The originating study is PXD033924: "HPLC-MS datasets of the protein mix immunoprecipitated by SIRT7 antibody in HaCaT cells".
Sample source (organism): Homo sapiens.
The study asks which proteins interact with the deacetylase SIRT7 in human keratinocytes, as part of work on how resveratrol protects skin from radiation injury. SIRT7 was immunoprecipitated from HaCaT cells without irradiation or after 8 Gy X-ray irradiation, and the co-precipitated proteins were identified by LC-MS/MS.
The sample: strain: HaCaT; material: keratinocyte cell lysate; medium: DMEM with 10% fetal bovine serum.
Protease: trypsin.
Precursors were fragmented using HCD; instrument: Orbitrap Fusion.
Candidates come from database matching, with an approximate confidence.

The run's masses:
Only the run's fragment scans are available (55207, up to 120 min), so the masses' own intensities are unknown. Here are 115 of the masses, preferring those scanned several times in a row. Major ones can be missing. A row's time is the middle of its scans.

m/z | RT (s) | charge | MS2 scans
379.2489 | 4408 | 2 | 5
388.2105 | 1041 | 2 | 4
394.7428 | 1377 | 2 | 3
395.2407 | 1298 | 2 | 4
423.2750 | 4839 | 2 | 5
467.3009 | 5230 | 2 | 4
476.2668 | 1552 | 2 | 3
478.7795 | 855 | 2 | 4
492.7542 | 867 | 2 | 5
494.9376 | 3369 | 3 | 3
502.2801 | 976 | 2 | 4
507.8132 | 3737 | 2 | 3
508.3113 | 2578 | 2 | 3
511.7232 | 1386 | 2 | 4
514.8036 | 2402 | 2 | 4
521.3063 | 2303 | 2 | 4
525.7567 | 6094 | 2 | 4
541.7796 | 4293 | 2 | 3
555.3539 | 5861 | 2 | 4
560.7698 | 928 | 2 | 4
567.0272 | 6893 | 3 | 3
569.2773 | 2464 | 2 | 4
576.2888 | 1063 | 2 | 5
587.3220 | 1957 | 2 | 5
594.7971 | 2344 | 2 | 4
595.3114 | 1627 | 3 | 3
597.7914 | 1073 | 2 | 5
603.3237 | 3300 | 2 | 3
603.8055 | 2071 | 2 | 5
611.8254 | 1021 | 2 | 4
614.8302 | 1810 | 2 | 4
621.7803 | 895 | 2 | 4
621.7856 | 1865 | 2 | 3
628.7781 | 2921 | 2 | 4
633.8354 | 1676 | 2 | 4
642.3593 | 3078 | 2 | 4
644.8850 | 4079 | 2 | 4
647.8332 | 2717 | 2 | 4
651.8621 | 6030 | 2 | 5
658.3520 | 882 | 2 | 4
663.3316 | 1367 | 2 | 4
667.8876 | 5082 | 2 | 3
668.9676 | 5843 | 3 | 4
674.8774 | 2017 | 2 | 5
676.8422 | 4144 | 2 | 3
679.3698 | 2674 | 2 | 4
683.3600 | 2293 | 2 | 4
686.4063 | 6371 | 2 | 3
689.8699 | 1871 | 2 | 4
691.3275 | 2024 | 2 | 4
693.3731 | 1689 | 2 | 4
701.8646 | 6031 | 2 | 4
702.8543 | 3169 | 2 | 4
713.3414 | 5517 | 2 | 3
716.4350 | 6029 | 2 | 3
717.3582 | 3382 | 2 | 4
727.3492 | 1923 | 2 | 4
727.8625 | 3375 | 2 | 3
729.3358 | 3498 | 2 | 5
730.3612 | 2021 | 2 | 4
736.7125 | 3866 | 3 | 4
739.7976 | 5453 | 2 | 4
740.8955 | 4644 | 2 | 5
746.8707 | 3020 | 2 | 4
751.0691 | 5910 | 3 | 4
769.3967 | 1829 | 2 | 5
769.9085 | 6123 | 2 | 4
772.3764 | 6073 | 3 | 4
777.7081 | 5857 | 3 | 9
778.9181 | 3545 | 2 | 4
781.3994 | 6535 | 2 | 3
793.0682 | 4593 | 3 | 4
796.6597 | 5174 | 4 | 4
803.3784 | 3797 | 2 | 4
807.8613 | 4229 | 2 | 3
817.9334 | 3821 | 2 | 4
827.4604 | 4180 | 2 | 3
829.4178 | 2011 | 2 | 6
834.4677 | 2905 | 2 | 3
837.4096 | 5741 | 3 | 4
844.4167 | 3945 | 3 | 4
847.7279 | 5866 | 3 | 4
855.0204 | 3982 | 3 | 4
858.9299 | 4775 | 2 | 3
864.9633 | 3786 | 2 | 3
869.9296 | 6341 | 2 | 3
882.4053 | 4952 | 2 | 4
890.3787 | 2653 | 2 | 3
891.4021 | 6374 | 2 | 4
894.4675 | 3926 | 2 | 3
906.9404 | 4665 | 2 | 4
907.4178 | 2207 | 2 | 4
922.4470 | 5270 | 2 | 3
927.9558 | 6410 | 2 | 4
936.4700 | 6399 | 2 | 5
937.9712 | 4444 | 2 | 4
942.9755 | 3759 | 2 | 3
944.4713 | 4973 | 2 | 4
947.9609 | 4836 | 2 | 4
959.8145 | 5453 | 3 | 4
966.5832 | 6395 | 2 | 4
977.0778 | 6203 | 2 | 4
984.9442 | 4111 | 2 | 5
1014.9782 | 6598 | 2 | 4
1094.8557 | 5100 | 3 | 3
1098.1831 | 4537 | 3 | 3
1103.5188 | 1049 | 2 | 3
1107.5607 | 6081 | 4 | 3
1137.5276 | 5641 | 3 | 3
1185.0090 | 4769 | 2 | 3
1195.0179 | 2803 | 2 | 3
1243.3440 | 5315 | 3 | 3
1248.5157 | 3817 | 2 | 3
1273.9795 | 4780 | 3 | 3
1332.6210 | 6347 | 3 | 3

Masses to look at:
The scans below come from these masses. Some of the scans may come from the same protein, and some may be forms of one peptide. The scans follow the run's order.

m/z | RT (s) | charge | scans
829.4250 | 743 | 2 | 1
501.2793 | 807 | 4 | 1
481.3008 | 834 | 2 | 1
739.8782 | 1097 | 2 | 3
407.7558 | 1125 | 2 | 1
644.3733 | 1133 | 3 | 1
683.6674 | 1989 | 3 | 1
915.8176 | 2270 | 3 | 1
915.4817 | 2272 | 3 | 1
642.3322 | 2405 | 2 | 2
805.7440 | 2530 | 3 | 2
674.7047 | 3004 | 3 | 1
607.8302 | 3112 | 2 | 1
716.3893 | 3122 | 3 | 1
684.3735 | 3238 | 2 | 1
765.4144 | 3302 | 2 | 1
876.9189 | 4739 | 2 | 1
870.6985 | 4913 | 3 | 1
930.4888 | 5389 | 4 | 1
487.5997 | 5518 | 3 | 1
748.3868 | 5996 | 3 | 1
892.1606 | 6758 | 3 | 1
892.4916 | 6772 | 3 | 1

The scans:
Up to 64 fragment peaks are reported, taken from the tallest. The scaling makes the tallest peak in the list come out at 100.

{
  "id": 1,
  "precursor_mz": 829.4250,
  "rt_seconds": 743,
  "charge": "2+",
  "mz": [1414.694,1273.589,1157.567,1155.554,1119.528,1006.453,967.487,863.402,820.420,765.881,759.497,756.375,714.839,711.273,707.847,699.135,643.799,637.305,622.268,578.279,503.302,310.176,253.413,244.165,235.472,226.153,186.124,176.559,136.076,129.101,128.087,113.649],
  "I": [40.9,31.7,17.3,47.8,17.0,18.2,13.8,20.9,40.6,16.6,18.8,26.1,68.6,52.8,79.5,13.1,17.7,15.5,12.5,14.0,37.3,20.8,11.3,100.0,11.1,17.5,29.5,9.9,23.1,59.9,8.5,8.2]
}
Best hit: KGEADRHVFDMKPK (confidence 90%)
From: GTP-binding protein 4 (GTPBP4, Q9BZE4)
Peak assignments:
y2: 244.165
y4: 503.302
b2: 186.124
b10: 1155.554
b10^2+: 578.279
b11^2+: 643.799
b12: 1414.694
b12^2+: 707.847
b13^2+: 756.375
y1-H2O: 129.101
y2-H2O: 226.153
prec-H2O^2+: 820.420

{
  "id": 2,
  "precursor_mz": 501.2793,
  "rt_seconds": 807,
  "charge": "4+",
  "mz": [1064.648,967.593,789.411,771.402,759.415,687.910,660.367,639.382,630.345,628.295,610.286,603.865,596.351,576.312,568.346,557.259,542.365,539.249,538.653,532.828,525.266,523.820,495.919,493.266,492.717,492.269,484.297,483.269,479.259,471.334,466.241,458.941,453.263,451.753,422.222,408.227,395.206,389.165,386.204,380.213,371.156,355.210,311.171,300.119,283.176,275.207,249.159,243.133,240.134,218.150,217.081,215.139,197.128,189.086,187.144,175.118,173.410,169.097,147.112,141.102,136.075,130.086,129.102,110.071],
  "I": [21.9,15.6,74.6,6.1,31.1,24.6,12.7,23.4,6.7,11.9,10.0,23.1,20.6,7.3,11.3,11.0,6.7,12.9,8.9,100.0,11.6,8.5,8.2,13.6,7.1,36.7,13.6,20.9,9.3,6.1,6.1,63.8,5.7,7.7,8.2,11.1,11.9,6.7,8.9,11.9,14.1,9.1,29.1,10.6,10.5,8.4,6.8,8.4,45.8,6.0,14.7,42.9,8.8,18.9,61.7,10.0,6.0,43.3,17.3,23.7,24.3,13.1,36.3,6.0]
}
Best hit: SETAPAAPAAAPPAEKAPVKK (confidence 99%)
From: Histone H1.2 (H1-2, P16403)
Peak assignments:
y1: 147.112
y2: 275.207
y4: 471.334
y5: 542.365
y9: 967.593
y9^2+: 484.297
y10: 1064.648
y10^2+: 532.828
y11^2+: 568.346
y12^2+: 603.865
y13^2+: 639.382
y14^2+: 687.910
y14^3+: 458.941
y17^3+: 538.653
b2: 217.081
b4: 389.165
b6: 557.259
b7: 628.295
y1-H2O: 129.102
y1-NH3: 130.086
y10-H2O^2+: 523.820
b3-H2O: 300.119
b4-H2O: 371.156
b6-H2O: 539.249
b7-H2O: 610.286
a2: 189.086
internal APA: 240.134
internal APAA: 311.171
internal PAAPA: 408.227
internal PAAPAA: 479.259

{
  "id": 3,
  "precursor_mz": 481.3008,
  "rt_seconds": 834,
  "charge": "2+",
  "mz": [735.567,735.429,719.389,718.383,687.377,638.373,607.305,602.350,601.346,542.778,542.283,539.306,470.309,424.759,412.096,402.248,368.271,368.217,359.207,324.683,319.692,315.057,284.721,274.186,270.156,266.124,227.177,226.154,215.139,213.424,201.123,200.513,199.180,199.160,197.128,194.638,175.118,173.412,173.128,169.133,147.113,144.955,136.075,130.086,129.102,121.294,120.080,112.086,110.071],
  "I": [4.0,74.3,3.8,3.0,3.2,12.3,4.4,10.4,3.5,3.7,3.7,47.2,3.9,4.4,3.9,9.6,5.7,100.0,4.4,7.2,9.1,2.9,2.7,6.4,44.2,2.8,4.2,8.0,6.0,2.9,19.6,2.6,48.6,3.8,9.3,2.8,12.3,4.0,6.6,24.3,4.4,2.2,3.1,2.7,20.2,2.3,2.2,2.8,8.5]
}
Best hit: LIPVHQVR (confidence 99%)
From: U3 small nucleolar RNA-associated protein 18 homolog (UTP18, Q9Y5J1)
Peak assignments:
y1: 175.118
y2: 274.186
y3: 402.248
y4: 539.306
y4^2+: 270.156
y5: 638.373
y5^2+: 319.692
y6: 735.429
y6^2+: 368.217
y7^2+: 424.759
b2: 227.177
a2: 199.180
internal PV-CO: 169.133
internal PV: 197.128
internal HQ: 266.124
Imm-H: 110.071
Imm-R-NH3: 112.086

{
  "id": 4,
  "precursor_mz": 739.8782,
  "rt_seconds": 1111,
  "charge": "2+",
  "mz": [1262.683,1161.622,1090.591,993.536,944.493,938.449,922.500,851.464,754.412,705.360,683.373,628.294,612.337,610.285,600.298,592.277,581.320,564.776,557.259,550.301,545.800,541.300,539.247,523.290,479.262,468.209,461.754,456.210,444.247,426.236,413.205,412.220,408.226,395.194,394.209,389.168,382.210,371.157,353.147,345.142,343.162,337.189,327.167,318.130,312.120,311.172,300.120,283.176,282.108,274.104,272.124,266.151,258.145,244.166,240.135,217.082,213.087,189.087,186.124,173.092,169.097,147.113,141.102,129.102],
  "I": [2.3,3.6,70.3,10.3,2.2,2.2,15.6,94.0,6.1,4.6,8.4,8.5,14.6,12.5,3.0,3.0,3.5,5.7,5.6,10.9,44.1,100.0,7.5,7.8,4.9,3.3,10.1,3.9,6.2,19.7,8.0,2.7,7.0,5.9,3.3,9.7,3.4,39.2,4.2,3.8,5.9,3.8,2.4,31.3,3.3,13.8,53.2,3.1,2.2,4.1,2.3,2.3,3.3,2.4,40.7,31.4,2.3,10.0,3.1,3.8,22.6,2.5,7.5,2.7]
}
Compared with scan 2, this peptide measures about 523.35 Da lighter. The peaks in common include scan 2's b2, b4, b6, b7 and y1. Shifted by that mass, divided by the ion's charge: that scan's y9 to 444.247 (y4 here), y10 to 541.300 (y5 here), y14^2+ to 426.236 (y9^2+ here).
Best hit: SETAPAAPAAAPPAEK (confidence 99%)
From: Histone H1.2 (H1-2, P16403)
Peak assignments:
y1: 147.113
y4: 444.247
y5: 541.300
y6: 612.337
y7: 683.373
y8: 754.412
y9: 851.464
y9^2+: 426.236
y10: 922.500
y10^2+: 461.754
y11: 993.536
y12: 1090.591
y12^2+: 545.800
y13: 1161.622
y13^2+: 581.320
y14: 1262.683
b2: 217.082
b3: 318.130
b4: 389.168
b6: 557.259
b7: 628.294
y1-H2O: 129.102
y2-H2O: 258.145
y5-H2O: 523.290
b3-H2O: 300.120
b4-H2O: 371.157
b5-H2O: 468.209
b6-H2O: 539.247
b7-H2O: 610.285
a2: 189.087
a7: 600.298
internal AP-CO: 141.102
internal AP: 169.097
internal TA: 173.092
internal APA: 240.135
internal APP: 266.151
internal APAA: 311.172
internal PAAP: 337.189
internal PPAE: 395.194
internal PAAPA: 408.226
internal PAAPAA: 479.262

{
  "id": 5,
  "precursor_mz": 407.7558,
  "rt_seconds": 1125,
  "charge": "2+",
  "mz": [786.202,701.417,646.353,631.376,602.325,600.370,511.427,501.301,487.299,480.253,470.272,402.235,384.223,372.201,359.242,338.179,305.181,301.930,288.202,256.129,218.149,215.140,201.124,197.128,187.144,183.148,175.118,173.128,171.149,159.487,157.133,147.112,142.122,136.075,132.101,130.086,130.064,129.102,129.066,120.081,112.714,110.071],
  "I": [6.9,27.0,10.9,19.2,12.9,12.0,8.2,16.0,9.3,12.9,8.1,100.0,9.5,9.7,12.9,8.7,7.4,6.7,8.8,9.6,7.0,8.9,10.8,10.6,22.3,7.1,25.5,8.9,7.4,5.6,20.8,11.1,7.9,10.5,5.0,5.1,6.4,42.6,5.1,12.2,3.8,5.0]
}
Best hit: ITVVPSAK (confidence 99%)
From: GTP-binding protein 4 (GTPBP4, Q9BZE4)
Peak assignments:
y1: 147.112
y2: 218.149
y3: 305.181
y4: 402.235
y5: 501.301
y6: 600.370
y7: 701.417
b2: 215.140
y1-H2O: 129.102
y1-NH3: 130.086
y2-NH3: 201.124
y4-H2O: 384.223
b2-H2O: 197.128
a2: 187.144
internal PSA: 256.129

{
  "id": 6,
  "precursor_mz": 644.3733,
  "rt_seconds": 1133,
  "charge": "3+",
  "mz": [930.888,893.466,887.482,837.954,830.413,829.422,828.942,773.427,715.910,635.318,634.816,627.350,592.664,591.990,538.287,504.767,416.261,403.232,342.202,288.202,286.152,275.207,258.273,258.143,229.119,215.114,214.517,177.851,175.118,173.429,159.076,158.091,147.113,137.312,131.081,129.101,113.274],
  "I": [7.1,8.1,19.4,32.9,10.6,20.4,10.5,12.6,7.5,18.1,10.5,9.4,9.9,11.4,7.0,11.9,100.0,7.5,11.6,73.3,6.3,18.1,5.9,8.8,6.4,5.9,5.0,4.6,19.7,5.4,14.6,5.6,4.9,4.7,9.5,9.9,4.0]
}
Best hit: no reliable match

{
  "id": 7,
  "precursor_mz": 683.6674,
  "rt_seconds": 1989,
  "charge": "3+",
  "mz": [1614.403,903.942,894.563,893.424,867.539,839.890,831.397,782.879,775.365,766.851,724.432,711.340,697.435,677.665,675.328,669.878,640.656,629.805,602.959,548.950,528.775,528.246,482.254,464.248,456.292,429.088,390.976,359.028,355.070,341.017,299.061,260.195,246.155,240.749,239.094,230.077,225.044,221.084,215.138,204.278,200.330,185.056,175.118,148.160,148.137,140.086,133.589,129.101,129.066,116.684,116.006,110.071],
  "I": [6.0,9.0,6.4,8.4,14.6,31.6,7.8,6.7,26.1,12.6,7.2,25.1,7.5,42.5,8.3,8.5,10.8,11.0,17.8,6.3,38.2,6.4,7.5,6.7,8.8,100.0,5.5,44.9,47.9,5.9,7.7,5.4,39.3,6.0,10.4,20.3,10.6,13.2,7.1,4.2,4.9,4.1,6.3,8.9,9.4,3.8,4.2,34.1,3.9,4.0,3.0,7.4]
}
Best hit: ELKEQYSDAPEEIRDAR (confidence 99%)
From: Neuroguidin (NGDN, Q8NEJ9)
Peak assignments:
y1: 175.118
y2: 246.155
y9^2+: 528.775
y11^2+: 629.805
y12^2+: 711.340
y13^2+: 775.365
y14^2+: 839.890
y15^2+: 903.942
y15^3+: 602.959
y16^3+: 640.656
b13^2+: 766.851
b4-H2O: 482.254
b15-H2O^2+: 893.424
a2: 215.138
prec-H2O^3+: 677.665

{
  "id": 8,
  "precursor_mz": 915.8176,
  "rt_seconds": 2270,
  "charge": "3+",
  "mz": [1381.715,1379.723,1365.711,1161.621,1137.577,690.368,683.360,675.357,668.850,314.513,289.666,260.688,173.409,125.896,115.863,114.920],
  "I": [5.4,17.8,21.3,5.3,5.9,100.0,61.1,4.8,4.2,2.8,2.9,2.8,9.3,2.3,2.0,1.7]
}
Best hit: no confident match

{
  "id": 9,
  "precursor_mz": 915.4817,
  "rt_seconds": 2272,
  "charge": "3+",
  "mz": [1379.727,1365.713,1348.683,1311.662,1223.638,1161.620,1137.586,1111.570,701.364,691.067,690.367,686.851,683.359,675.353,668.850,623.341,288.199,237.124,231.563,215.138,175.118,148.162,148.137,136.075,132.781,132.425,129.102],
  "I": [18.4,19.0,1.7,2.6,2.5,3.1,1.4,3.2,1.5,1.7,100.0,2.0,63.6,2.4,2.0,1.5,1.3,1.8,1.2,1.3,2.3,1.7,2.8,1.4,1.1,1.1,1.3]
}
Best hit: QGSVVSSRIQHLSTIDYVEDGKGIR (confidence 60%)
From: FERM domain-containing protein 8 (FRMD8, Q9BZ67), if the peptide is right
Peak assignments:
y1: 175.118
y2: 288.199
y12: 1365.713
y12^2+: 683.359
y20^2+: 1137.586
b13: 1379.727
b13^2+: 690.367
y12-NH3: 1348.683
b11-H2O: 1161.620
internal TI: 215.138
Imm-Y: 136.075

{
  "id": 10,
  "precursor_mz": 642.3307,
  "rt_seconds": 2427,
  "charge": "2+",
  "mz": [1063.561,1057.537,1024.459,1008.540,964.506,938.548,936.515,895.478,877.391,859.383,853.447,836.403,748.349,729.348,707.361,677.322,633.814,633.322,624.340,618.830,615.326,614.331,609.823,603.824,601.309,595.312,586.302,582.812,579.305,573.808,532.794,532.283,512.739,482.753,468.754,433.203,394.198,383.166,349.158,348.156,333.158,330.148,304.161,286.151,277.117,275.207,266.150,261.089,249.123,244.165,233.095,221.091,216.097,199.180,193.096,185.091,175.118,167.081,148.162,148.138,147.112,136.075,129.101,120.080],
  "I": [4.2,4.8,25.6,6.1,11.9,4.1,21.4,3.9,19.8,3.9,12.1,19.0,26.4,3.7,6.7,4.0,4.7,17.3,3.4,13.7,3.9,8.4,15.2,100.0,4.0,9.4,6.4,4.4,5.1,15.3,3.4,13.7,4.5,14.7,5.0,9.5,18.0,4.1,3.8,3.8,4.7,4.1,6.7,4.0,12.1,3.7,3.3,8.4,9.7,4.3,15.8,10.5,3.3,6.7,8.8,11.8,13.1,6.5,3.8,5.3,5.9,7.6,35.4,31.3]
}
Best hit: GYVKEQFAWR (confidence 99%)
From: Small ribosomal subunit protein eS10 (RPS10, P46783)
Peak assignments:
y1: 175.118
y4: 579.305
y5: 707.361
y6: 836.403
y7: 964.506
y7^2+: 482.753
y8: 1063.561
y8^2+: 532.283
b2: 221.091
a2: 193.096
prec-H2O^2+: 633.322
prec-NH3^2+: 633.814
Imm-F: 120.080
Imm-Y: 136.075
Another precursor seems to contribute: EMFEDTVEER [z=2] - b2 261.089, y2 304.161, y3 433.203, y6 748.349, y7 877.391, y8 1024.459

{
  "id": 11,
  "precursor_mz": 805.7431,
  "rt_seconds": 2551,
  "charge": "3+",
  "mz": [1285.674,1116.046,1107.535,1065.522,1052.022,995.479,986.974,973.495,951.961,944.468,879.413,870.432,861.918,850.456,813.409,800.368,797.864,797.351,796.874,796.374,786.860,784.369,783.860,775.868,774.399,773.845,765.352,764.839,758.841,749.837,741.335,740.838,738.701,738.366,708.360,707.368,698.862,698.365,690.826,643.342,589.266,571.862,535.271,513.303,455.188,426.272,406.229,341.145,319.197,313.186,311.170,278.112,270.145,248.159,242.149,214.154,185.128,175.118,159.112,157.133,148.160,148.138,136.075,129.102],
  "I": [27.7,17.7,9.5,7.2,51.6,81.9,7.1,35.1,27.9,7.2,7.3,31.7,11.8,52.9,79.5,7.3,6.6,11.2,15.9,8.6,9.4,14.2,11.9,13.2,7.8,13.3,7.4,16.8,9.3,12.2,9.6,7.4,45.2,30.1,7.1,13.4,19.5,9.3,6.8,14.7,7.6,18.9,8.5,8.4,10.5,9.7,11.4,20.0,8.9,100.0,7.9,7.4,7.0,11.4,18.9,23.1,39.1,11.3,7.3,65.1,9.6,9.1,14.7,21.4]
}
Best hit: IQALSLC[+71.0371]SDQQSHLEFRVNR (confidence 90%)
From: Vitamin K-dependent protein S (PROS1, P07225)
Peak assignments:
y1: 175.118
y10: 1285.674
y10^2+: 643.342
y11^2+: 707.368
y15^2+: 951.961
y16^2+: 995.479
y17^2+: 1052.022
b2: 242.149
b3: 313.186
b4: 426.272
b5: 513.303
y11-H2O^2+: 698.365
y11-NH3^2+: 698.862
y16-NH3^2+: 986.974
b8-NH3: 870.432
a2: 214.154

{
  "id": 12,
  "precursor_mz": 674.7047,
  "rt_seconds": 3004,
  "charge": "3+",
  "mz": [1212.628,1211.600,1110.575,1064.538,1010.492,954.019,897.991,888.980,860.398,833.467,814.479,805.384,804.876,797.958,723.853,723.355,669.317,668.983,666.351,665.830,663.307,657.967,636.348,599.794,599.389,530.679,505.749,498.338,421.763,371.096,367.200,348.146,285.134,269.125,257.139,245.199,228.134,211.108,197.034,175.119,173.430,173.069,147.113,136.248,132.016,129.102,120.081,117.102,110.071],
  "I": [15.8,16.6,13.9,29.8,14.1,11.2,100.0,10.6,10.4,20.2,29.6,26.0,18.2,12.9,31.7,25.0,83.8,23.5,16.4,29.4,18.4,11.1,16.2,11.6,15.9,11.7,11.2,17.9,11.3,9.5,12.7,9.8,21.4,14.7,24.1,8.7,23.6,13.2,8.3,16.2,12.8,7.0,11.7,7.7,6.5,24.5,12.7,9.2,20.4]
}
Best hit: VQEAARPEEVVSQTPLLR (confidence 90%)
From: PHD and RING finger domain-containing protein 1 (PHRF1, Q9P1Y6)
Peak assignments:
y1: 175.119
y4: 498.338
y5: 599.389
y7: 814.479
y14^2+: 797.958
y15^2+: 833.467
y16^2+: 897.991
b2: 228.134
b9: 1010.492
b9^2+: 505.749
y16-H2O^2+: 888.980
b2-NH3: 211.108

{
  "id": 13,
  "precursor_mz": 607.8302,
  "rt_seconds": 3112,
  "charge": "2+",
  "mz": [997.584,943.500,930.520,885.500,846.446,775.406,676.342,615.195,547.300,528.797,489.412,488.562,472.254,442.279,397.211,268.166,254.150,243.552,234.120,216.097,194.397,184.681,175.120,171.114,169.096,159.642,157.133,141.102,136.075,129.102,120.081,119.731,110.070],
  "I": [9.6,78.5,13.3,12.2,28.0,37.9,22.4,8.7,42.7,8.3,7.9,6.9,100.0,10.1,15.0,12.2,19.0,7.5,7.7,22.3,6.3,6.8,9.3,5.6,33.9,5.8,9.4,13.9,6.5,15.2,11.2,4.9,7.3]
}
Best hit: GTLPAVEPFQR (confidence 99%)
From: DNA-directed RNA polymerases I and III subunit RPAC2 (POLR1D, P0DPB6)
Peak assignments:
y1: 175.120
y4: 547.300
y5: 676.342
y6: 775.406
y7: 846.446
y8: 943.500
y8^2+: 472.254
y9^2+: 528.797
b3-H2O: 254.150
internal PA-CO: 141.102
internal PA: 169.096
internal AV: 171.114
internal PAV: 268.166
internal PAVE: 397.211
Imm-F: 120.081

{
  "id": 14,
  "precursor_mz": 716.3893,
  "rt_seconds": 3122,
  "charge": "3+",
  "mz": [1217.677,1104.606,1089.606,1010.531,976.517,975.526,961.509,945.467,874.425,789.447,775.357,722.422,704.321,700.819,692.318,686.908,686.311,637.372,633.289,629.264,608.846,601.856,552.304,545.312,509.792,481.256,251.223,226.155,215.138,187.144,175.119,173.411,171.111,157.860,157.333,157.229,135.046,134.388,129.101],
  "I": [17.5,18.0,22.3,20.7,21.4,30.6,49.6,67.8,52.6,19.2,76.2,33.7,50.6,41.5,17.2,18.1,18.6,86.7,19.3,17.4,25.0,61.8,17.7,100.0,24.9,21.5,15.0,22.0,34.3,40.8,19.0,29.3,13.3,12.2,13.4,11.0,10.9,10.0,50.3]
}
Best hit: KPPARPSAAAAAIAVAAAEEER (confidence 90%)
From: U3 small nucleolar RNA-associated protein 18 homolog (UTP18, Q9Y5J1)
Peak assignments:
y1: 175.119
y5: 633.289
y6: 704.321
y7: 775.357
y8: 874.425
y9: 945.467
y20^2+: 961.509
b2: 226.155
b11^2+: 509.792
b12: 1089.606
b12^2+: 545.312
b13^2+: 601.856
b14^2+: 637.372
b15^2+: 686.908
b16^2+: 722.422
y6-H2O: 686.311
internal AV: 171.111

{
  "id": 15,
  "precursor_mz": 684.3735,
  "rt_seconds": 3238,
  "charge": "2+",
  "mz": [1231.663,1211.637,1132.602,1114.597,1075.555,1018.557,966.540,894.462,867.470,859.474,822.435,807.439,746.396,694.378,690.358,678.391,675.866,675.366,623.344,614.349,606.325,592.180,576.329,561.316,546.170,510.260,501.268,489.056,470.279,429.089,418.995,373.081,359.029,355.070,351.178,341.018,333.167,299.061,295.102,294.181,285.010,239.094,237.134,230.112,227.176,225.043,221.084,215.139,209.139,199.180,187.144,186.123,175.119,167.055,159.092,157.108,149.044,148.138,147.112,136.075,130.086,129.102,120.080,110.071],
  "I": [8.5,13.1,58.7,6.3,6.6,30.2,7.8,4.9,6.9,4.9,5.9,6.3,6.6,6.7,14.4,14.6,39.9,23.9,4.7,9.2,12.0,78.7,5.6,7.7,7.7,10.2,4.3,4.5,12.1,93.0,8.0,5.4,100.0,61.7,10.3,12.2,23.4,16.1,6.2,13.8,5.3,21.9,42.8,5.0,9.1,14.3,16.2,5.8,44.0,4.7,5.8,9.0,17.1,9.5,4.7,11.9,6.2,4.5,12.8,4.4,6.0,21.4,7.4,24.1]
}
Best hit: RPPVLDESWIR (confidence 99%)
From: SUN domain-containing protein 1 (SUN1, O94901)
Peak assignments:
y1: 175.119
y4: 561.316
y5: 690.358
y9: 1114.597
y10: 1211.637
y10^2+: 606.325
b6: 678.391
b7: 807.439
b8: 894.462
y1-H2O: 157.108
b2-NH3: 237.134
prec-H2O^2+: 675.366
prec-NH3^2+: 675.866
Imm-W: 159.092
Another precursor seems to contribute: HVNPVQALSEFK [z=2] - y1 147.112, y2 294.181, b3 351.178, y4 510.260, y5 623.344, y6 694.378, b7 746.396, y7 822.435, b8 859.474, y9 1018.557, b10 1075.555, y10 1132.602, y11 1231.663

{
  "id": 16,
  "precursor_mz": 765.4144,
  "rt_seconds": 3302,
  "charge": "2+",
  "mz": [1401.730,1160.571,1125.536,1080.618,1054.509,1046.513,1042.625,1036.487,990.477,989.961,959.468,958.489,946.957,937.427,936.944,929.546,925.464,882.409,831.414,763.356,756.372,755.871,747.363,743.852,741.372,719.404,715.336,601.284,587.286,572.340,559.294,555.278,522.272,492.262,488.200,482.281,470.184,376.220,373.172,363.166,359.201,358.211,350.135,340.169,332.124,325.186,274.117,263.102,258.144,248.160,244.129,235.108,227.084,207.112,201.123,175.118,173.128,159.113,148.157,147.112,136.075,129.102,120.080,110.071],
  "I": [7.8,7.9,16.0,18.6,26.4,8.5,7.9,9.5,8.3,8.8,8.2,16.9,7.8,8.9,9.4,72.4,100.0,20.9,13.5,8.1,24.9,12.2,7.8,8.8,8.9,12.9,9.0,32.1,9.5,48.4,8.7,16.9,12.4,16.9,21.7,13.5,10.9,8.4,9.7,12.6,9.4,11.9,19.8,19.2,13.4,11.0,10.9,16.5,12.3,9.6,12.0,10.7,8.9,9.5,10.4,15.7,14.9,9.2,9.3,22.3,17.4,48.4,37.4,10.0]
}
Best hit: KDEDIPLFPVQTK (confidence 99%)
From: ATP-dependent RNA helicase DDX24 (DDX24, Q9GZR7)
Peak assignments:
y1: 147.112
y2: 248.160
y3: 376.220
y5: 572.340
y6: 719.404
y8: 929.546
y9: 1042.625
y12: 1401.730
b2: 244.129
b3: 373.172
b4: 488.200
b5: 601.284
b8: 958.489
y1-H2O: 129.102
y3-H2O: 358.211
b4-H2O: 470.184
internal PVQ: 325.186
Imm-F: 120.080

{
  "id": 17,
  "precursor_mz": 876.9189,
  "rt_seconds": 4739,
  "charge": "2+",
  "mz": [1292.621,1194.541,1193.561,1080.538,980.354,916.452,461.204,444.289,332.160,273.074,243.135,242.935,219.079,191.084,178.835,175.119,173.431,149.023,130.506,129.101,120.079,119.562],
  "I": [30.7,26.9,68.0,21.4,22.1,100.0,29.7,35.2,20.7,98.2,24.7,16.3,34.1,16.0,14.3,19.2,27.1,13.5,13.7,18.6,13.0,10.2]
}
Best hit: SMLEVNYPMEN[+0.9840]GIVR (confidence 98%)
From: Actin-related protein 2 (ACTR2, P61160)
Peak assignments:
y1: 175.119
y4: 444.289
y8: 916.452
y10: 1193.561
y11: 1292.621
b2: 219.079
b3: 332.160
b4: 461.204
a2: 191.084
internal LE: 243.135

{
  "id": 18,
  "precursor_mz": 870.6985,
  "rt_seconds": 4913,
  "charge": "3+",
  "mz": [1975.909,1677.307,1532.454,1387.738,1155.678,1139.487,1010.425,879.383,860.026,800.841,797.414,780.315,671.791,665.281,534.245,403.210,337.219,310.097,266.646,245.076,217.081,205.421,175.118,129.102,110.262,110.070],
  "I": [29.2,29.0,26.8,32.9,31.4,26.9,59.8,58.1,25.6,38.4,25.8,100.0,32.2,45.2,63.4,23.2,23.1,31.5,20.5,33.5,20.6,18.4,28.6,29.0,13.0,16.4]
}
Best hit: KPVWVDEEDEDEEMVDMMNNR (confidence 90%)
From: U3 small nucleolar RNA-associated protein 18 homolog (UTP18, Q9Y5J1)
Peak assignments:
y1: 175.118
y3: 403.210
y4: 534.245
y5: 665.281
y6: 780.315
y7: 879.383
y8: 1010.425
b11^2+: 671.791
b13^2+: 800.841
internal DE-CO: 217.081
internal DE: 245.076

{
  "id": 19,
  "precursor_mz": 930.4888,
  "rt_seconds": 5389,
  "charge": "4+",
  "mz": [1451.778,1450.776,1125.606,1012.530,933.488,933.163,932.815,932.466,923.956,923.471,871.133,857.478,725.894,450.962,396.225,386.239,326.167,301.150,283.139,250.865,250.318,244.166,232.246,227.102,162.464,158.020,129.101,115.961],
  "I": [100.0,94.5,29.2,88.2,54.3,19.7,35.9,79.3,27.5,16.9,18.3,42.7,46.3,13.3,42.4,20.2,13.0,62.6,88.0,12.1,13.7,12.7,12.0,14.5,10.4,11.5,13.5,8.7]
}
Best hit: not identified

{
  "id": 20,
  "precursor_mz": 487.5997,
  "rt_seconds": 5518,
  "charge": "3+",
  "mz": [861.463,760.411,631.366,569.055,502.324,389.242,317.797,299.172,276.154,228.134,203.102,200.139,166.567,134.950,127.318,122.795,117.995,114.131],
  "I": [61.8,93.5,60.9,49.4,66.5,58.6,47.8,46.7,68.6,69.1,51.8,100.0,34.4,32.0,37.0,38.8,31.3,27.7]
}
Best hit: NLATTVTEEILEK (confidence 99%)
From: Heterogeneous nuclear ribonucleoprotein R (HNRNPR, O43390)
Peak assignments:
y2: 276.154
y3: 389.242
y4: 502.324
y5: 631.366
y6: 760.411
y7: 861.463
b2: 228.134
b3: 299.172
a2: 200.139
internal TT: 203.102

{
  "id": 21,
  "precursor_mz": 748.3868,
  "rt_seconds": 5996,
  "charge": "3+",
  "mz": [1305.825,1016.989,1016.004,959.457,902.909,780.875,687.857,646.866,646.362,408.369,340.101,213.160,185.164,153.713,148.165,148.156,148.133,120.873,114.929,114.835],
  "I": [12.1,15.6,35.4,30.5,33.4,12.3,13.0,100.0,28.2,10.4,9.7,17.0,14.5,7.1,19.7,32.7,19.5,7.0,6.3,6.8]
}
Best hit: LVILDEADAMTQDAQNALRR (confidence 90%)
From: Replication factor C subunit 5 (RFC5, P40937)
Peak assignments:
y12^2+: 687.857
y14^2+: 780.875
y16^2+: 902.909
y17^2+: 959.457
y18^2+: 1016.004
b2: 213.160
a2: 185.164

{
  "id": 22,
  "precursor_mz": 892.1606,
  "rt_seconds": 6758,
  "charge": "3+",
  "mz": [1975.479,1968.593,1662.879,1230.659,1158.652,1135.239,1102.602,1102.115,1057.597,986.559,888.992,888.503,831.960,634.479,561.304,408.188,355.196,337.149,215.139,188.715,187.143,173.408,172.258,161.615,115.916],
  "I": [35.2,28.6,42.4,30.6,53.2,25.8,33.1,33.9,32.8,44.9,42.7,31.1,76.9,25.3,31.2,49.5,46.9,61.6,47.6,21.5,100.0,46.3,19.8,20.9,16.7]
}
Best hit: TISAVGEQLLPTVEHLQLELDQLK (confidence 60%)
From: SUN domain-containing protein 1 (SUN1, O94901), if the peptide is right
Peak assignments:
y8: 986.559
y14: 1662.879
y14^2+: 831.960
y15^2+: 888.503
y19^2+: 1102.115
y22^2+: 1230.659
b2: 215.139
b4-H2O: 355.196
a2: 187.143

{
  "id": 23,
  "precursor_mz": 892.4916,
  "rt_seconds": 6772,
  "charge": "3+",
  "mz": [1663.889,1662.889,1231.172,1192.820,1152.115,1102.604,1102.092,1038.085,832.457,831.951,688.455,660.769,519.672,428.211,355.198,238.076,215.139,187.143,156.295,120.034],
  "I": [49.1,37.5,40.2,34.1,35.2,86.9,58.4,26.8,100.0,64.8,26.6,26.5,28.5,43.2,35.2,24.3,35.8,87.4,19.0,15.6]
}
Best hit: TISAVGEQLLPTVEHLQ[+0.9840]LELDQLK (confidence 30%) or TISAVGEQLLPTVEHLQLELDQ[+0.9840]LK (confidence 20%)
Positional isomers that this scan does not fully resolve.
From: SUN domain-containing protein 1 (SUN1, O94901), if the peptide is right
Peak assignments under the best match:
y14: 1663.889
y14^2+: 832.457
y19^2+: 1102.604
y20^2+: 1152.115
y22^2+: 1231.172
b2: 215.139
b4-H2O: 355.198
a2: 187.143

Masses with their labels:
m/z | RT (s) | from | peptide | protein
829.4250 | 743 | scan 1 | KGEADRHVFDMKPK | GTPBP4
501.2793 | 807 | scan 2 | SETAPAAPAAAPPAEKAPVKK | H1-2
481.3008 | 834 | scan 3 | LIPVHQVR | UTP18
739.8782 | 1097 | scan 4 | SETAPAAPAAAPPAEK | H1-2
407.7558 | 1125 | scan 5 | ITVVPSAK | GTPBP4
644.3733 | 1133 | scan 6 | not assigned | -
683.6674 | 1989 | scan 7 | ELKEQYSDAPEEIRDAR | NGDN
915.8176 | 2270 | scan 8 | not assigned | -
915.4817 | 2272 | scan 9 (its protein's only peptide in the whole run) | QGSVVSSRIQHLSTIDYVEDGKGIR (uncertain) | FRMD8, if the peptide is right (rests on one peptide)
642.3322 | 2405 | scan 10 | GYVKEQFAWR | RPS10
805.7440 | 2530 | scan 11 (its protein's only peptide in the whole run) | IQALSLC[+71.0371]SDQQSHLEFRVNR | PROS1 (rests on one peptide)
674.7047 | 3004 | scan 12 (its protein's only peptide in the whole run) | VQEAARPEEVVSQTPLLR | PHRF1 (rests on one peptide)
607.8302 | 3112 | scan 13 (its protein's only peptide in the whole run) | GTLPAVEPFQR | POLR1D (rests on one peptide)
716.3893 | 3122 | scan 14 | KPPARPSAAAAAIAVAAAEEER | UTP18
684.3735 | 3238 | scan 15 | RPPVLDESWIR | SUN1
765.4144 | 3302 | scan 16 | KDEDIPLFPVQTK | DDX24
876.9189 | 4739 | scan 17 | SMLEVNYPMEN[+0.9840]GIVR | ACTR2
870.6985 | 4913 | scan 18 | KPVWVDEEDEDEEMVDMMNNR | UTP18
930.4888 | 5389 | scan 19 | not assigned | -
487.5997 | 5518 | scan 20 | NLATTVTEEILEK | HNRNPR
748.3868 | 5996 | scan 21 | LVILDEADAMTQDAQNALRR | RFC5
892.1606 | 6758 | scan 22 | TISAVGEQLLPTVEHLQLELDQLK (uncertain) | SUN1, if the peptide is right
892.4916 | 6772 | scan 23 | TISAVGEQLLPTVEHLQ[+0.9840]LELDQLK (only a guess) | SUN1, if the peptide is right

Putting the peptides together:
- Scans 1 and 5: 2 peptides of GTP-binding protein 4 (GTPBP4, Q9BZE4). These scans cover residues 9-16 and 606-619 of its 634 residues.
- Scans 2 and 4: 2 peptides of Histone H1.2 (H1-2, P16403). These scans cover residues 2-22 of its 213 residues.
- Scans 3, 14 and 18: 3 peptides of U3 small nucleolar RNA-associated protein 18 homolog (UTP18, Q9Y5J1). These scans cover residues 49-70, 139-159 and 330-337 of its 556 residues.